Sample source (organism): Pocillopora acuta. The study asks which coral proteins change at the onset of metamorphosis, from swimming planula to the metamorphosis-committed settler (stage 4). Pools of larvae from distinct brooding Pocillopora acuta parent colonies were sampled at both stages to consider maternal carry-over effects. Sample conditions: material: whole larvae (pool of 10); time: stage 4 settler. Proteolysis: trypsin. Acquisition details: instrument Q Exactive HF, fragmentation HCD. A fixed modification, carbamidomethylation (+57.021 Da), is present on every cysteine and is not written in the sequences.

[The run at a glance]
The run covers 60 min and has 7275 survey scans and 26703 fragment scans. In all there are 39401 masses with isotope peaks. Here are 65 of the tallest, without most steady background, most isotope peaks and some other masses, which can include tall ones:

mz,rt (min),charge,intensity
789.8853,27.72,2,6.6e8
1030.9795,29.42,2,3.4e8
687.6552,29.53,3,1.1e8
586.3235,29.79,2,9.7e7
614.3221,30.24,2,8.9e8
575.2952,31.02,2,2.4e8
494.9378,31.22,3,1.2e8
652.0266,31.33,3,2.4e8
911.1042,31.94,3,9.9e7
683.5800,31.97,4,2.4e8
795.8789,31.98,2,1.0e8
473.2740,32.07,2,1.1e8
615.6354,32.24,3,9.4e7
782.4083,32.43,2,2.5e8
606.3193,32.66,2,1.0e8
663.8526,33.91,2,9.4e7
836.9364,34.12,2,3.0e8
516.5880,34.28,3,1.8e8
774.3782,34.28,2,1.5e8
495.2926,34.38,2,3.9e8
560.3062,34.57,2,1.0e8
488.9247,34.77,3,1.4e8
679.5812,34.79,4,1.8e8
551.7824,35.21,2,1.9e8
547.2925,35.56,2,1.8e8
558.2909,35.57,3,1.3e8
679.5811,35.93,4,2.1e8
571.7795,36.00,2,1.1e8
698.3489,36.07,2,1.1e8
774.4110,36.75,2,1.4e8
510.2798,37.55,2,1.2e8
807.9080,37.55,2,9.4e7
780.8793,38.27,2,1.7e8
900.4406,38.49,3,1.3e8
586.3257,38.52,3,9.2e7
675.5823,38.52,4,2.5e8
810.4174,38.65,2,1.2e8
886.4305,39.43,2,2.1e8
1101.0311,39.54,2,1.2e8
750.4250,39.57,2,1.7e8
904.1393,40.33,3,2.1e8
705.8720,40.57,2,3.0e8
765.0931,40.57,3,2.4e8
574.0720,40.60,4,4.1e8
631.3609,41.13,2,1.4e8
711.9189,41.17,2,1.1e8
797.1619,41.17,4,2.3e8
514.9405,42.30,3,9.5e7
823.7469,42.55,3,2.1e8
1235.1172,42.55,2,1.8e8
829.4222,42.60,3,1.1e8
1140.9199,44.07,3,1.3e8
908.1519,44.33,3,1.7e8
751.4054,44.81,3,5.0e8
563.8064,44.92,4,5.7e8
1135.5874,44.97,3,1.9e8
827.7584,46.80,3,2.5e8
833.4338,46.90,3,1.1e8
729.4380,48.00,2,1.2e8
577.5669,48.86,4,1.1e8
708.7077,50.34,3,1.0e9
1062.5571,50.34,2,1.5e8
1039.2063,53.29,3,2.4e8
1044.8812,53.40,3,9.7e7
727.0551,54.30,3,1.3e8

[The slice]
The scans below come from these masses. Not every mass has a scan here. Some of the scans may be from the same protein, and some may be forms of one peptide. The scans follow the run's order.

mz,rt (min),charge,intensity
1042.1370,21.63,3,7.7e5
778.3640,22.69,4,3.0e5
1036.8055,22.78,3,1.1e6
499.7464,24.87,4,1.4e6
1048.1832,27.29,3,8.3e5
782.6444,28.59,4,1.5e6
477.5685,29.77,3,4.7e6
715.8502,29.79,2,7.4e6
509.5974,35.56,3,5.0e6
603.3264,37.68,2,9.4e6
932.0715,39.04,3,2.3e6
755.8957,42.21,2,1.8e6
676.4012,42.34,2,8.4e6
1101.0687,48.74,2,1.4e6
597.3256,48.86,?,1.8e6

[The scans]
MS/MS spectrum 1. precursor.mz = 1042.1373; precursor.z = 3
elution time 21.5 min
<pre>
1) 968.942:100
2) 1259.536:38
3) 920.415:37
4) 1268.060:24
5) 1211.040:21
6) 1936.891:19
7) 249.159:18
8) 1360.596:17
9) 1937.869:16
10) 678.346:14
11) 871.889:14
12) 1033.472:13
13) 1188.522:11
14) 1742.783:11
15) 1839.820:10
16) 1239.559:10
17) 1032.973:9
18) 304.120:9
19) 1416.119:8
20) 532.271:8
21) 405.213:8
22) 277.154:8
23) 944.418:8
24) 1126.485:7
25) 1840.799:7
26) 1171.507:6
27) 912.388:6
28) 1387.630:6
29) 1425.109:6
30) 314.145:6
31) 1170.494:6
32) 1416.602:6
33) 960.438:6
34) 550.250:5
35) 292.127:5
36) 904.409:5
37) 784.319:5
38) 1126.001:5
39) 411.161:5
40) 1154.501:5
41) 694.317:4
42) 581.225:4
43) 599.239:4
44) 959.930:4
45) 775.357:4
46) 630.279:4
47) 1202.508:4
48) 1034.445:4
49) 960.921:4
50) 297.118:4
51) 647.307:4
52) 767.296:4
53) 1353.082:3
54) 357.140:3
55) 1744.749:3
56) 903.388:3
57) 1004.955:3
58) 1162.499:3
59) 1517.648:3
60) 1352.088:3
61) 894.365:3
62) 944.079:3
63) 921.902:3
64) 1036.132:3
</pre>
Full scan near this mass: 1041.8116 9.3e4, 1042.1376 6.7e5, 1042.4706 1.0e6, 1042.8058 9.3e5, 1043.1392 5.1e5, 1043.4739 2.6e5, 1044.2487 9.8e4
Sequence: LYQGQGGP(ox)GGEGAPPPEEKPEEEQDRDEL (fairly high, 90%)
From: Endoplasmic reticulum chaperone BIP (Q5FB18, Pocillopora damicornis)
Annotation: 249.16 is a2; 277.15 is b2; 292.13 is internal-YQ; 314.15 is internal-QGQ; 357.14 is internal-P(ox)GGE; 405.21 is b3; 532.27 is y4; 550.25 is internal-PPPEE; 630.28 is y10++; 647.31 is b6; 678.35 is internal-PPPEEK; 694.32 is y11++; 775.36 is y6; 871.89 is y14++; 904.41 is y7; 920.42 is y15++; 959.93 is y16-H2O++; 960.44 is y16-NH3++; 968.94 is y16++; 1032.97 is y18++; 1033.47 is y18++ isotope; 1036.13 is precursor-H2O+++; 1126.00 is y20++; 1154.50 is y21++; 1162.50 is y9; 1171.51 is b13-NH3; 1188.52 is b13; 1211.04 is y22++; 1239.56 is b24++; 1259.54 is y10; 1268.06 is y24++; 1352.09 is y26-NH3++; 1360.60 is y26++; 1387.63 is y11; 1416.12 is y27-NH3++; 1742.78 is y14; 1839.82 is y15; 1936.89 is y16

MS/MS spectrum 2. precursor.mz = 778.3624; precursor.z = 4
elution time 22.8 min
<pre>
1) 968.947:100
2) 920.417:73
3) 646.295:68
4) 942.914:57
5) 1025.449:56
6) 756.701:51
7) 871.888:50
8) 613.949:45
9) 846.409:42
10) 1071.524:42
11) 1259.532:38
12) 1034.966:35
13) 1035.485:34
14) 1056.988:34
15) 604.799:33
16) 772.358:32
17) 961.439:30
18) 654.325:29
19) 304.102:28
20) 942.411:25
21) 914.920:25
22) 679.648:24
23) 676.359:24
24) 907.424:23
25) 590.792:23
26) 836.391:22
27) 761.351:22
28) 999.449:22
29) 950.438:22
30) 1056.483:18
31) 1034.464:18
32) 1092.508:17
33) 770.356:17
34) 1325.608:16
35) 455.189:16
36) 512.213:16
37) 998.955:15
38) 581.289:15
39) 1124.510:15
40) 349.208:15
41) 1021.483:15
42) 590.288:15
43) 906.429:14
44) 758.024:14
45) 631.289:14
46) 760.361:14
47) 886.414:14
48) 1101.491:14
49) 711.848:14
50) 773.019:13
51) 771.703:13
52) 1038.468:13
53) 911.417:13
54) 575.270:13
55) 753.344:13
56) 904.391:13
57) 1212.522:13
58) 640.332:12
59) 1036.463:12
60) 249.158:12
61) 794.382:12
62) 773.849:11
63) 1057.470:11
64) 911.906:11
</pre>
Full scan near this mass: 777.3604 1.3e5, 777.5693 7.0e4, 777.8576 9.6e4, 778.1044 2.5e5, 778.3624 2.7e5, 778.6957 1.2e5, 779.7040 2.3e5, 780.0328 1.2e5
Sequence: LYQGQGGPGGEGAPPPEEKPEEEQDRDEL via the M+2 peak (fairly high, 90%)
From: Endoplasmic reticulum chaperone BIP (Q5FB18, Pocillopora damicornis)
Annotation: 249.16 is a2; 581.29 is internal-PPEEK; 590.29 is b5; 613.95 is y15+++; 646.30 is y16+++; 871.89 is y14++; 904.39 is y7; 911.42 is y15-H2O++; 911.91 is y15-NH3++; 920.42 is y15++; 968.95 is y16++; 1038.47 is b21++; 1101.49 is b12; 1259.53 is y10

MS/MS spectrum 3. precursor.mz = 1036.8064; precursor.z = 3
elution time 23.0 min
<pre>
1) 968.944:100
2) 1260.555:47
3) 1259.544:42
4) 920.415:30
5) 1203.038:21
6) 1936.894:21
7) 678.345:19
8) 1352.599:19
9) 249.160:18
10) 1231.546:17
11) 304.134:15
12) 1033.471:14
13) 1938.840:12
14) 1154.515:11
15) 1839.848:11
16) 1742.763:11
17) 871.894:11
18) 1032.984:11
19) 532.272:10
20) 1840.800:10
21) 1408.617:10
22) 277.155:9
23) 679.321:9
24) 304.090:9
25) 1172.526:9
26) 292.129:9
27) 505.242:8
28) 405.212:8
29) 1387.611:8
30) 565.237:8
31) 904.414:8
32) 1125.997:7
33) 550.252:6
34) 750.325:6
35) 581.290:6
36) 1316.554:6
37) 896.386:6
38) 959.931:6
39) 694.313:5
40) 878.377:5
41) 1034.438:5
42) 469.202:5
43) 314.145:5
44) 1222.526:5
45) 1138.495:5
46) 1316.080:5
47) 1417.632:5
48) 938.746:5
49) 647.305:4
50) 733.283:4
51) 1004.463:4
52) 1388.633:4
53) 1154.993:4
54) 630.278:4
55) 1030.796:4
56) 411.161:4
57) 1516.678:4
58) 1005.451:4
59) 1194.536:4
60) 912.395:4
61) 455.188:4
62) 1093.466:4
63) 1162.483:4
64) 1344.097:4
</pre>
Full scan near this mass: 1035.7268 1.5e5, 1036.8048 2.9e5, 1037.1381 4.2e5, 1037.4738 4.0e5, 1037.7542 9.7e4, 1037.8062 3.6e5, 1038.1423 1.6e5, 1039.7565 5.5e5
Compared with scan 1, the neutral mass is about 15.99 Da lighter. Recurring here: that scan's y14++, y15, y15++, y16, y16++, y18++, y20++ and y21++. Shifted by that mass, divided by the ion's charge: scan 1's b13 to 1172.53, b24++ to 1231.55, y22++ to 1203.04, y26++ to 1352.60.
Sequence: LYQGQGGPGGEGAPPPEEKPEEEQDRDEL (high, 99%)
From: Endoplasmic reticulum chaperone BIP (Q5FB18, Pocillopora damicornis)
Annotation: 249.16 is a2; 277.16 is b2; 292.13 is internal-YQ; 314.15 is internal-QGQ; 405.21 is b3; 469.20 is internal-PGGEGA; 532.27 is y4; 550.25 is internal-PPPEE; 581.29 is internal-PPEEK; 630.28 is y10++; 647.31 is b6; 678.35 is internal-PPPEEK; 694.31 is y11++; 750.33 is y12-NH3++; 871.89 is y14++; 904.41 is y7; 920.42 is y15++; 959.93 is y16-H2O++; 968.94 is y16++; 1004.46 is y17++; 1030.80 is precursor-H2O+++; 1032.98 is y18++; 1126.00 is y20++; 1154.52 is y21++; 1162.48 is y9; 1172.53 is b13; 1194.54 is y22-NH3++; 1203.04 is y22++; 1222.53 is y23-H2O++; 1231.55 is b24++; 1259.54 is y10; 1260.56 is y10 isotope; 1344.10 is y26-NH3++; 1352.60 is y26++; 1387.61 is y11; 1516.68 is y12; 1742.76 is y14; 1839.85 is y15; 1936.89 is y16

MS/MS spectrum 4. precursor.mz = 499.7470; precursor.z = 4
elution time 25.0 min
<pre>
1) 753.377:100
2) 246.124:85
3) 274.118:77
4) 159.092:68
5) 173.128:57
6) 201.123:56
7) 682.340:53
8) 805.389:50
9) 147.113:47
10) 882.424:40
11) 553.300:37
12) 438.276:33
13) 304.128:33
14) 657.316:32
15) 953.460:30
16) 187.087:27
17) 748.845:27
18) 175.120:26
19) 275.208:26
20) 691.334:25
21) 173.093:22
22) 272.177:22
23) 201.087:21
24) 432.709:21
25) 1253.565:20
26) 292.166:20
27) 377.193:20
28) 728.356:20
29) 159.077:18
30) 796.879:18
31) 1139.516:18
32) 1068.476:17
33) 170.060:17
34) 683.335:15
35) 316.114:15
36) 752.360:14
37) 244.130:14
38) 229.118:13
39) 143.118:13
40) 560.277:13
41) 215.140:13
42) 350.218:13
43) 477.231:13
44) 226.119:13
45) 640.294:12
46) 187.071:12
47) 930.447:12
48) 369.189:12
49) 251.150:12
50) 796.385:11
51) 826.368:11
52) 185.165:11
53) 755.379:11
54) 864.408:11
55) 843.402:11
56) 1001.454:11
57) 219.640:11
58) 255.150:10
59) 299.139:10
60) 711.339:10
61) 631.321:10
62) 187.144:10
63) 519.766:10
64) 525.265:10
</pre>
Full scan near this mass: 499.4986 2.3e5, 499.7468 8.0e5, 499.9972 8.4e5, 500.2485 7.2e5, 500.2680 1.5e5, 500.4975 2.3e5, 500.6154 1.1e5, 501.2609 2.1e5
Sequence: ISWLDKNADAEAEDYKK (high, 99%)
From: Endoplasmic reticulum chaperone BIP (Q5FB18, Pocillopora damicornis)
Annotation: 147.11 is y1; 159.08 is internal-AD-CO; 159.09 is imm(W); 173.09 is internal-AE-CO; 173.13 is a2; 187.07 is internal-AD; 201.09 is internal-AE; 201.12 is b2; 219.64 is y3++; 229.12 is internal-LD; 244.13 is internal-DK; 246.12 is internal-SW-CO; 274.12 is internal-SW; 275.21 is y2; 292.17 is internal-YK; 316.11 is internal-DAE; 369.19 is b3-H2O; 377.19 is y6++; 432.71 is y7-H2O++; 438.28 is y3; 477.23 is y8++; 553.30 is y4; 682.34 is y5; 691.33 is y12++; 748.85 is y13++; 753.38 is y6; 796.39 is y14-H2O++; 796.88 is y14-NH3++; 805.39 is y14++; 864.41 is y7-H2O; 882.42 is y7; 953.46 is y8; 1068.48 is y9; 1139.52 is y10; 1253.57 is y11

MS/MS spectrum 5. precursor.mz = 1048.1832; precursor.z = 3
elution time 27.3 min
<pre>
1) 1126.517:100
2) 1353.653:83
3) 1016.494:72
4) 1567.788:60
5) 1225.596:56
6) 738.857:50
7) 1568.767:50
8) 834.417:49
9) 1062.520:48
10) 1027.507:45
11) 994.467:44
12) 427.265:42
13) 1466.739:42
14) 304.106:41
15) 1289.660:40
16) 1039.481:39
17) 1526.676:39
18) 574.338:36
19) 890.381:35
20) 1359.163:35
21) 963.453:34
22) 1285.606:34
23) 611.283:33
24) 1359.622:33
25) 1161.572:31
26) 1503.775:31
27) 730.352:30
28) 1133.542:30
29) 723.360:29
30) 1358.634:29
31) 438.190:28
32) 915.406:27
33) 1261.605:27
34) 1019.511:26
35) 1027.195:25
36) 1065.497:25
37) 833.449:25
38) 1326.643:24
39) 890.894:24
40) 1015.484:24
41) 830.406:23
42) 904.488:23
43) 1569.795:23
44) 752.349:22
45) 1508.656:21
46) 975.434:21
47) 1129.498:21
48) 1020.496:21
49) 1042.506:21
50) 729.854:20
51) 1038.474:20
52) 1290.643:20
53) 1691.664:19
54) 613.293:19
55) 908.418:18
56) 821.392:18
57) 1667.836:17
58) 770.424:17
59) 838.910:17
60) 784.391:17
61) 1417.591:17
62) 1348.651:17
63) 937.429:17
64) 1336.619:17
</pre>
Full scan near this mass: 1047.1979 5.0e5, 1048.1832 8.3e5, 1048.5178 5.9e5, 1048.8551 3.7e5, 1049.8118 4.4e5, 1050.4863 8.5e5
Sequence: KAQVFSTAADNQNTVTIQVYEGERPM(ox)TK (high, 99%)
From: Endoplasmic reticulum chaperone BIP (Q5FB18, Pocillopora damicornis)
Annotation: 427.27 is b4; 574.34 is b5; 613.29 is y10++; 729.85 is b14-H2O++; 730.35 is b14-NH3++; 738.86 is b14++; 784.39 is y13++; 830.41 is b16-NH3++; 833.45 is b8; 834.42 is y7; 838.91 is b16++; 904.49 is b9; 963.45 is y8; 1019.51 is b10; 1042.51 is precursor-NH3+++; 1062.52 is y18++; 1126.52 is y9; 1133.54 is b11; 1225.60 is y10; 1261.61 is b12; 1326.64 is y24-CH4SO++; 1336.62 is y11-NH3; 1353.65 is y11; 1358.63 is y24++; 1466.74 is y12; 1503.78 is y13-CH4SO; 1567.79 is y13

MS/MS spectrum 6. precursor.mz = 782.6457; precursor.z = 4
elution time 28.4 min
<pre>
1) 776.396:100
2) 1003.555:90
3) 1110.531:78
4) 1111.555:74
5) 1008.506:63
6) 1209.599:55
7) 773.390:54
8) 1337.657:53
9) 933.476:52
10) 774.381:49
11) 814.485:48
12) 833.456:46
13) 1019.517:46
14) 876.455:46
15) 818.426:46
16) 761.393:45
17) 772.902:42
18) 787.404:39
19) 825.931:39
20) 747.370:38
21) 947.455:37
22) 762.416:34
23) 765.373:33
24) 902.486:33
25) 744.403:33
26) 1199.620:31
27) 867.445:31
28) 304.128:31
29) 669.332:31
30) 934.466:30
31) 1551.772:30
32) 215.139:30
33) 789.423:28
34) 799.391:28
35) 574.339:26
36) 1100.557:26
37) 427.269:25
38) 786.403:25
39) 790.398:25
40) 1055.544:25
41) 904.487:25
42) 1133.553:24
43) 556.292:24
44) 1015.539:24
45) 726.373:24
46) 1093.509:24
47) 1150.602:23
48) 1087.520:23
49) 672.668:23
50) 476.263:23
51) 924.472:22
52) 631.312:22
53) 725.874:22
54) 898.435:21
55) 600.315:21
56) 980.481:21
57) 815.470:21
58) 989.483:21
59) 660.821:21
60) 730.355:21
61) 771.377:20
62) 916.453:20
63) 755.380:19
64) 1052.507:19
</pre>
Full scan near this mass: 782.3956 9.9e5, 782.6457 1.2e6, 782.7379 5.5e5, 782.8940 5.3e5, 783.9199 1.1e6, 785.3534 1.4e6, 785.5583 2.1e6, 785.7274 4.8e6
Sequence: KAQVFSTAADNQNTVTIQVYEGERPMTK via the M+1 peak (high, 98%)
From: Endoplasmic reticulum chaperone BIP (Q5FB18, Pocillopora damicornis)
Annotation: 215.14 is internal-TI; 427.27 is b4; 476.26 is y4; 574.34 is b5; 631.31 is b12++; 660.82 is y11-NH3++; 669.33 is y11++; 725.87 is y12++; 726.37 is y12++ isotope; 730.36 is b14-NH3++; 744.40 is b7-H2O; 761.39 is y6; 762.42 is b7; 765.37 is y20+++; 776.40 is y13++; 818.43 is y7; 825.93 is y14++; 833.46 is b8; 867.45 is y15-H2O++; 876.46 is y15++; 904.49 is b9; 924.47 is y16-H2O++; 933.48 is y16++; 947.46 is y8; 1019.52 is b10; 1093.51 is y9-NH3; 1110.53 is y9; 1133.55 is b11; 1209.60 is y10; 1337.66 is y11; 1551.77 is y13

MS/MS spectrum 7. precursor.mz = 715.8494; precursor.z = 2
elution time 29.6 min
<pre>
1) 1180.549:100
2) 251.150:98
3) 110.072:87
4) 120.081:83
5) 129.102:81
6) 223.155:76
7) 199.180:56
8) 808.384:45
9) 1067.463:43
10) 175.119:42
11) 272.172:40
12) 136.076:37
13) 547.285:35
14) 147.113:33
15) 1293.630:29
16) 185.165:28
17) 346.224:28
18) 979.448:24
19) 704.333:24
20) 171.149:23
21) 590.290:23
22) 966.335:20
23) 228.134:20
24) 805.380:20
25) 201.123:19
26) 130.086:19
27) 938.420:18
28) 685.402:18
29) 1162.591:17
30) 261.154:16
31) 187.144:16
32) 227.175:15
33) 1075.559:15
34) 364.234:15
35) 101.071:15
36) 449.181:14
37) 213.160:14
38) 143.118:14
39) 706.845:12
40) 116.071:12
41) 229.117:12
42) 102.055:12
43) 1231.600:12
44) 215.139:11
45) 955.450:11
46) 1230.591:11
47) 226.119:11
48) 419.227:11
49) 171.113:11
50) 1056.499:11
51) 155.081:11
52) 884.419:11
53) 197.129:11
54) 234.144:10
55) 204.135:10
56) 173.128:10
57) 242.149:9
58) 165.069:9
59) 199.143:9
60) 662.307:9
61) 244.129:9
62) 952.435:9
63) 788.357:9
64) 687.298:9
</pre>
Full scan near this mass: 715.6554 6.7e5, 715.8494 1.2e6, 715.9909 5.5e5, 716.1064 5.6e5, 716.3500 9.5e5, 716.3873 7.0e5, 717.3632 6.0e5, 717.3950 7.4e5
Sequence: HLIEEFDIGSDR (high, 99%)
From: VWFA domain-containing protein (pdam_00007340, A0A3M6V1K1, Pocillopora damicornis)
Annotation: 102.06 is imm(E); 110.07 is imm(H); 120.08 is imm(F); 143.12 is internal-IG-CO; 171.11 is internal-IG; 175.12 is y1; 199.18 is internal-LI-CO; 201.12 is internal-DI-CO; 223.16 is a2; 227.18 is internal-LI; 229.12 is internal-DI; 251.15 is b2; 346.22 is b3-H2O; 364.23 is b3; 547.29 is y5; 662.31 is y6; 706.85 is precursor-H2O++; 884.42 is b7; 938.42 is y8; 1067.46 is y9; 1180.55 is y10; 1293.63 is y11

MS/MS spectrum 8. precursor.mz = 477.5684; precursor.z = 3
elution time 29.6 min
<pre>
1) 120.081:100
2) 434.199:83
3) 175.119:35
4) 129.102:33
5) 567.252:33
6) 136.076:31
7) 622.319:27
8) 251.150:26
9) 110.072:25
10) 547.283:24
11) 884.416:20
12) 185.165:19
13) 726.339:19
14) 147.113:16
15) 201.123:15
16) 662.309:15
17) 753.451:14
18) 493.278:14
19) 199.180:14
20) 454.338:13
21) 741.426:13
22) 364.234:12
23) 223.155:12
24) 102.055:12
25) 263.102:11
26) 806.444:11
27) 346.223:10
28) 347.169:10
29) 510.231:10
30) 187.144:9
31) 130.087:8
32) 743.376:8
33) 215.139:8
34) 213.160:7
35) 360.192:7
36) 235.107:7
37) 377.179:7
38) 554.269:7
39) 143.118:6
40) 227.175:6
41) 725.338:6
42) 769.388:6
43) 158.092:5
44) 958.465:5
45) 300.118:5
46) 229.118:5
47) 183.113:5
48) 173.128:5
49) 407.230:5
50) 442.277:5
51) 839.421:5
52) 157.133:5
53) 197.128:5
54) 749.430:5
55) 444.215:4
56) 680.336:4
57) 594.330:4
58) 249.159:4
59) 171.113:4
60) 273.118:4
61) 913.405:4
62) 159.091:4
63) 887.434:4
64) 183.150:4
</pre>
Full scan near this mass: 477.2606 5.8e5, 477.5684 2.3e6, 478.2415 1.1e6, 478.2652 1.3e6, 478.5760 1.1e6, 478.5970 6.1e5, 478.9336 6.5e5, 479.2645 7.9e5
The same neutral mass as scan 7, in a different charge state and at about the same time. Shared peaks include scan 7's b2, b3, b7, y1, y5 and y6.
Sequence: HLIEEFDIGSDR (high, 99%)
From: VWFA domain-containing protein (pdam_00007340, A0A3M6V1K1, Pocillopora damicornis)
Annotation: 102.06 is imm(E); 110.07 is imm(H); 120.08 is imm(F); 143.12 is internal-IG-CO; 158.09 is y1-NH3; 171.11 is internal-IG; 175.12 is y1; 199.18 is internal-LI-CO; 201.12 is internal-DI-CO; 223.16 is a2; 227.18 is internal-LI; 229.12 is internal-DI; 235.11 is internal-FD-CO; 251.15 is b2; 263.10 is internal-FD; 273.12 is y2-NH3; 346.22 is b3-H2O; 364.23 is b3; 377.18 is y3; 434.20 is y4; 493.28 is b4; 547.28 is y5; 622.32 is b5; 662.31 is y6; 769.39 is b6; 884.42 is b7

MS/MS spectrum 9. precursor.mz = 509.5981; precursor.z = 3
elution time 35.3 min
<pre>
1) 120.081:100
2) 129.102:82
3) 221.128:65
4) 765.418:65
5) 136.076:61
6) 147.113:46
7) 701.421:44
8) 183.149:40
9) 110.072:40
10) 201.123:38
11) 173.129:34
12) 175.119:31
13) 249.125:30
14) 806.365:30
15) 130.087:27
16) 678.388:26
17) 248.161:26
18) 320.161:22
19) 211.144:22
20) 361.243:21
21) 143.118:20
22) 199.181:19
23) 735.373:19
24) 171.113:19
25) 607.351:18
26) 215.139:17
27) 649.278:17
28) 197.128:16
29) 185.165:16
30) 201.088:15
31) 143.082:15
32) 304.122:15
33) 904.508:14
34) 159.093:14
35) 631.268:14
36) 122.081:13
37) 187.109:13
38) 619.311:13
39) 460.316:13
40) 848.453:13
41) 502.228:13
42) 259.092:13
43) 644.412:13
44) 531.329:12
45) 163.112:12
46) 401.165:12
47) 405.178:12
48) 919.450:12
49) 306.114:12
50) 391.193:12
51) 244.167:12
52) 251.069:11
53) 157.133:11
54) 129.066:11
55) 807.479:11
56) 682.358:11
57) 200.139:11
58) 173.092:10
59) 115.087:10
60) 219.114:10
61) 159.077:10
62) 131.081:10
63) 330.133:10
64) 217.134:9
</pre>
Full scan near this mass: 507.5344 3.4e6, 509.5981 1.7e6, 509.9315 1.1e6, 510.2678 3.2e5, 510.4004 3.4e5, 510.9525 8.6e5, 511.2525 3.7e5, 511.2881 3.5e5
Sequence: TFAAEEISAM(ox)VLTK (high, 99%)
From: Endoplasmic reticulum chaperone BIP (Q5FB18, Pocillopora damicornis)
Annotation: 120.08 is imm(F); 129.10 is y1-H2O; 130.09 is y1-NH3; 147.11 is y1; 221.13 is a2; 248.16 is y2; 249.13 is b2; 306.11 is internal-SAM(ox); 320.16 is b3; 330.13 is internal-AEE; 361.24 is y3; 391.19 is b4; 401.17 is internal-AAEE; 405.18 is internal-SAM(ox)V; 460.32 is y4; 502.23 is b5-H2O; 607.35 is y5; 631.27 is b6-H2O; 649.28 is b6; 678.39 is y6; 701.42 is y7-CH4SO; 765.42 is y7

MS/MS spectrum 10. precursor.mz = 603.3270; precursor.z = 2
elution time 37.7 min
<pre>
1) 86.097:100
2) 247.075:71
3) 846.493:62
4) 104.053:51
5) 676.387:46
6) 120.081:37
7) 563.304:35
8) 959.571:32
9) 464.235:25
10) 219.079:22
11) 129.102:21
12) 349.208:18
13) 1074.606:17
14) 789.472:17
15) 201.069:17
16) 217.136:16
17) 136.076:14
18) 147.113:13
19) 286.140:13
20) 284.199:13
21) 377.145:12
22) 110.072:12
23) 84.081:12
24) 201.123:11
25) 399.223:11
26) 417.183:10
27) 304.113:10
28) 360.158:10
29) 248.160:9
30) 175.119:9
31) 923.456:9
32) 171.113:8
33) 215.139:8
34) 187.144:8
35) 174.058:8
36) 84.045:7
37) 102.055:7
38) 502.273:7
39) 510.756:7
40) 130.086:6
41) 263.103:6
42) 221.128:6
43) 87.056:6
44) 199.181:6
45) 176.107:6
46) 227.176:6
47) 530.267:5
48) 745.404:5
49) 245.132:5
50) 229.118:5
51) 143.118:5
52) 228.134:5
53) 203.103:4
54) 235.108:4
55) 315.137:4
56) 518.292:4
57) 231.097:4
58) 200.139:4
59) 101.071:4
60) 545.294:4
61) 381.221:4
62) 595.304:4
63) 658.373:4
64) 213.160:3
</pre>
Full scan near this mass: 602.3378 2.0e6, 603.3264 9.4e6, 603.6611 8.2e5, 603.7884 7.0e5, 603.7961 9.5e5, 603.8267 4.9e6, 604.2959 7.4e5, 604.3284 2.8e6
Sequence: MDLGLIVDTTK (high, 99%)
From: VWFA domain-containing protein (pdam_00007340, A0A3M6V1K1, Pocillopora damicornis)
Annotation: 84.08 is imm(K-NH3); 86.10 is imm(L/I); 104.05 is imm(M); 129.10 is y1-H2O; 130.09 is y1-NH3; 143.12 is internal-LG-CO; 147.11 is y1; 171.11 is internal-LG; 199.18 is internal-LI-CO; 201.12 is internal-DL-CO; 203.10 is internal-TT; 213.16 is internal-IV; 219.08 is a2; 227.18 is internal-LI; 229.12 is internal-DL; 247.08 is b2; 248.16 is y2; 284.20 is internal-LGL; 286.14 is internal-DLG; 349.21 is y3; 360.16 is b3; 399.22 is internal-DLGL; 417.18 is b4; 464.24 is y4; 502.27 is a5; 530.27 is b5; 545.29 is y5-H2O; 563.30 is y5; 658.37 is y6-H2O; 676.39 is y6; 789.47 is y7; 846.49 is y8; 959.57 is y9; 1074.61 is y10

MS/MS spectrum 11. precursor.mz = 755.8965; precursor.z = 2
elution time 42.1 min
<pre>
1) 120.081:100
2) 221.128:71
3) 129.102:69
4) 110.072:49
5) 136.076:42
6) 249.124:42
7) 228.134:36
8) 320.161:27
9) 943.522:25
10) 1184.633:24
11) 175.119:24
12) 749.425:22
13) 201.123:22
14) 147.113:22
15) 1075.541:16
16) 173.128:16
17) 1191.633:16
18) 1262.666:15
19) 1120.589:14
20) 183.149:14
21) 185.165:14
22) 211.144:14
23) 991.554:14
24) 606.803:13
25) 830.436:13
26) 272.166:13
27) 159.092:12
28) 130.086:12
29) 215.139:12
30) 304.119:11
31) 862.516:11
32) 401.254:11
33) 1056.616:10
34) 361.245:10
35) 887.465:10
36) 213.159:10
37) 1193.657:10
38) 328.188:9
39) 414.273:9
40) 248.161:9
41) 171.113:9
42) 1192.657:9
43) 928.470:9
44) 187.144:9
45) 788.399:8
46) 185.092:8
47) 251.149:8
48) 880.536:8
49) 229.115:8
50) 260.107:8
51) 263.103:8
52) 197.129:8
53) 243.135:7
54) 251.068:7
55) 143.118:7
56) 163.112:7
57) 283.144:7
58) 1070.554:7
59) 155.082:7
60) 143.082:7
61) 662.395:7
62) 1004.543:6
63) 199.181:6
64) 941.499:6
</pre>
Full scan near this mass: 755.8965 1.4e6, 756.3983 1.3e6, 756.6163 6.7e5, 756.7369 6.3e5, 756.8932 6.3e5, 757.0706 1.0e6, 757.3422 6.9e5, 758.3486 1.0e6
Compared with scan 9, this peptide measures about 15.99 Da lighter. Shared peaks include scan 9's b2, b3, y1, y2 and y3. Shifted by that mass: that scan's y6 to 662.40, y7 to 749.43.
Sequence: TFAAEEISAMVLTK (high, 99%)
From: Endoplasmic reticulum chaperone BIP (Q5FB18, Pocillopora damicornis)
Annotation: 120.08 is imm(F); 129.10 is y1-H2O; 130.09 is y1-NH3; 147.11 is y1; 221.13 is a2; 248.16 is y2; 249.12 is b2; 320.16 is b3; 361.25 is y3; 662.40 is y6; 749.43 is y7; 862.52 is y8; 991.55 is y9; 1120.59 is y10; 1191.63 is y11; 1262.67 is y12

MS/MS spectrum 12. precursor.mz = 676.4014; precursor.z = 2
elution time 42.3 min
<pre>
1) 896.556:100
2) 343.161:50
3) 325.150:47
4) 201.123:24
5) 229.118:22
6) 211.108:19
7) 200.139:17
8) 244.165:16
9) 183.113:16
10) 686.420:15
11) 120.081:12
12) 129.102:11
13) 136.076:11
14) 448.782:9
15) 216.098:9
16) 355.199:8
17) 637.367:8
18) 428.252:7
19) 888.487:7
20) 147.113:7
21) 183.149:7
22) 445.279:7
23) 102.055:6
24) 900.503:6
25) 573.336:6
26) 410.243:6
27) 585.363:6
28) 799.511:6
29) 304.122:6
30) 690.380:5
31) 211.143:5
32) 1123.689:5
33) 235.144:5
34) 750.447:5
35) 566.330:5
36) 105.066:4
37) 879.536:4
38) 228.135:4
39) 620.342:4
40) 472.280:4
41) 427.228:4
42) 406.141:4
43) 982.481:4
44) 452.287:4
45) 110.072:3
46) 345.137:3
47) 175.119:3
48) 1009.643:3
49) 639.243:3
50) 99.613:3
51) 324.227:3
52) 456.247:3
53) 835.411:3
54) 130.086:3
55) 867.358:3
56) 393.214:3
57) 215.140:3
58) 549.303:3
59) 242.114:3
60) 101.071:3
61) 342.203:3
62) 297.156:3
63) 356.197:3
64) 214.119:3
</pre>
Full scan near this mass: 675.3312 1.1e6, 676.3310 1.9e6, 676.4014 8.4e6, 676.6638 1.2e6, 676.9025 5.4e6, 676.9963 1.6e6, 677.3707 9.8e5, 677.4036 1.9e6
Sequence: EVNIPILQNALK (high, 99%)
From: VWFA domain-containing protein (pdam_00007340, A0A3M6V1K1, Pocillopora damicornis)
Annotation: 101.07 is imm(Q); 102.06 is a1; 129.10 is y1-H2O; 130.09 is y1-NH3; 147.11 is y1; 183.15 is internal-IP-CO; 200.14 is internal-NI-CO; 201.12 is a2; 211.11 is b2-H2O; 211.14 is internal-IP; 214.12 is internal-VN; 228.14 is internal-NI; 229.12 is b2; 324.23 is internal-IPI; 325.15 is b3-H2O; 343.16 is b3; 427.23 is internal-LQNA; 428.25 is y4-NH3; 445.28 is y4; 448.78 is y8++; 452.29 is internal-PILQ; 456.25 is b4; 566.33 is internal-PILQN; 573.34 is y5; 637.37 is internal-PILQNA; 686.42 is y6; 799.51 is y7; 879.54 is y8-NH3; 896.56 is y8; 1009.64 is y9; 1123.69 is y10

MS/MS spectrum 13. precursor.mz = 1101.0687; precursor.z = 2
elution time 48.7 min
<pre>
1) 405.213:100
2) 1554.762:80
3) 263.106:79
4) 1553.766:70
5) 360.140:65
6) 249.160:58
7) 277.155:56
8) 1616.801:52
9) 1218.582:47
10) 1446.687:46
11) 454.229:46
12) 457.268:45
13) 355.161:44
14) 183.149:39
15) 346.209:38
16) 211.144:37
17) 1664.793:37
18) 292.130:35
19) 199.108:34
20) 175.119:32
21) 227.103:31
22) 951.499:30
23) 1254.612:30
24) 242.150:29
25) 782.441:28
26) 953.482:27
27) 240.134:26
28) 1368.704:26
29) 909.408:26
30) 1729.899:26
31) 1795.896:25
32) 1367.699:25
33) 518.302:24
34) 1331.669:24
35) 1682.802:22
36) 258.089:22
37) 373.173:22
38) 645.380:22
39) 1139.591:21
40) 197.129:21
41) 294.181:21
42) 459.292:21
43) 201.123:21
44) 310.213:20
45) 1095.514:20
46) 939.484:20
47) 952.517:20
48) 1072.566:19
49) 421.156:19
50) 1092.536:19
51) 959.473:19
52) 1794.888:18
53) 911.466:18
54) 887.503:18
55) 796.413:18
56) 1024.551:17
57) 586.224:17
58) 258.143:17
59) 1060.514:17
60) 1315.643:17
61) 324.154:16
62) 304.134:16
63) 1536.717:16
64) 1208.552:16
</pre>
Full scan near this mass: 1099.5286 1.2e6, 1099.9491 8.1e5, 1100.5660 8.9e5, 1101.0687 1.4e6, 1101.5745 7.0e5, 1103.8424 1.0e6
Sequence: DVGTVIGIDLGTTYSCVGVFK (fairly high, 90%)
From: Endoplasmic reticulum chaperone BIP (Q5FB18, Pocillopora damicornis)
Annotation: 240.13 is internal-VGT-H2O; 258.14 is internal-VGT; 277.16 is y2-NH3; 294.18 is y2; 355.16 is b4-H2O; 373.17 is b4; 454.23 is b5-H2O; 796.41 is y7; 959.47 is y8; 1060.51 is y9; 1218.58 is y11; 1331.67 is y12; 1446.69 is y13; 1616.80 is y15; 1729.90 is y16
Probably co-isolated: LYQLQGEIDDLEHWIAQK (2+), giving 346.21 is y3; 405.21 is b3; 459.29 is y4; 518.30 is b4; 1139.59 is y9; 1254.61 is y10; 1367.70 is y11; 1553.77 is y13

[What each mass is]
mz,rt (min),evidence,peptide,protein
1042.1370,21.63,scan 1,LYQGQGGP(ox)GGEGAPPPEEKPEEEQDRDEL,Endoplasmic reticulum chaperone BIP (Q5FB18)
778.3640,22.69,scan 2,LYQGQGGPGGEGAPPPEEKPEEEQDRDEL via the M+2 peak,Endoplasmic reticulum chaperone BIP (Q5FB18)
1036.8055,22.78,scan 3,LYQGQGGPGGEGAPPPEEKPEEEQDRDEL,Endoplasmic reticulum chaperone BIP (Q5FB18)
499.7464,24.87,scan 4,ISWLDKNADAEAEDYKK,Endoplasmic reticulum chaperone BIP (Q5FB18)
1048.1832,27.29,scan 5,KAQVFSTAADNQNTVTIQVYEGERPM(ox)TK,Endoplasmic reticulum chaperone BIP (Q5FB18)
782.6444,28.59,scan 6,KAQVFSTAADNQNTVTIQVYEGERPMTK via the M+1 peak,Endoplasmic reticulum chaperone BIP (Q5FB18)
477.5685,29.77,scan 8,HLIEEFDIGSDR,VWFA domain-containing protein (A0A3M6V1K1)
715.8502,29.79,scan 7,HLIEEFDIGSDR,VWFA domain-containing protein (A0A3M6V1K1)
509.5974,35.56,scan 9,TFAAEEISAM(ox)VLTK,Endoplasmic reticulum chaperone BIP (Q5FB18)
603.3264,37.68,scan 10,MDLGLIVDTTK,VWFA domain-containing protein (A0A3M6V1K1)
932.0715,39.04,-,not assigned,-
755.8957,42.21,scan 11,TFAAEEISAMVLTK,Endoplasmic reticulum chaperone BIP (Q5FB18)
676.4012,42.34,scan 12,EVNIPILQNALK,VWFA domain-containing protein (A0A3M6V1K1)
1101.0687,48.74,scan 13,DVGTVIGIDLGTTYSCVGVFK,Endoplasmic reticulum chaperone BIP (Q5FB18)
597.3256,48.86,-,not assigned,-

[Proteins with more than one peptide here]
- Scans 1, 2, 3, 4, 5, 6, 9, 11 and 13: 5 peptides of Endoplasmic reticulum chaperone BIP (Q5FB18, Pocillopora damicornis). These scans cover residues 34-54, 146-159, 454-481, 609-625 and 641-669 of its 669 residues.
- Scans 7, 8, 10 and 12: 3 peptides of VWFA domain-containing protein (pdam_00007340, A0A3M6V1K1, Pocillopora damicornis). These scans cover residues 27-37 and 41-64 of its 488 residues.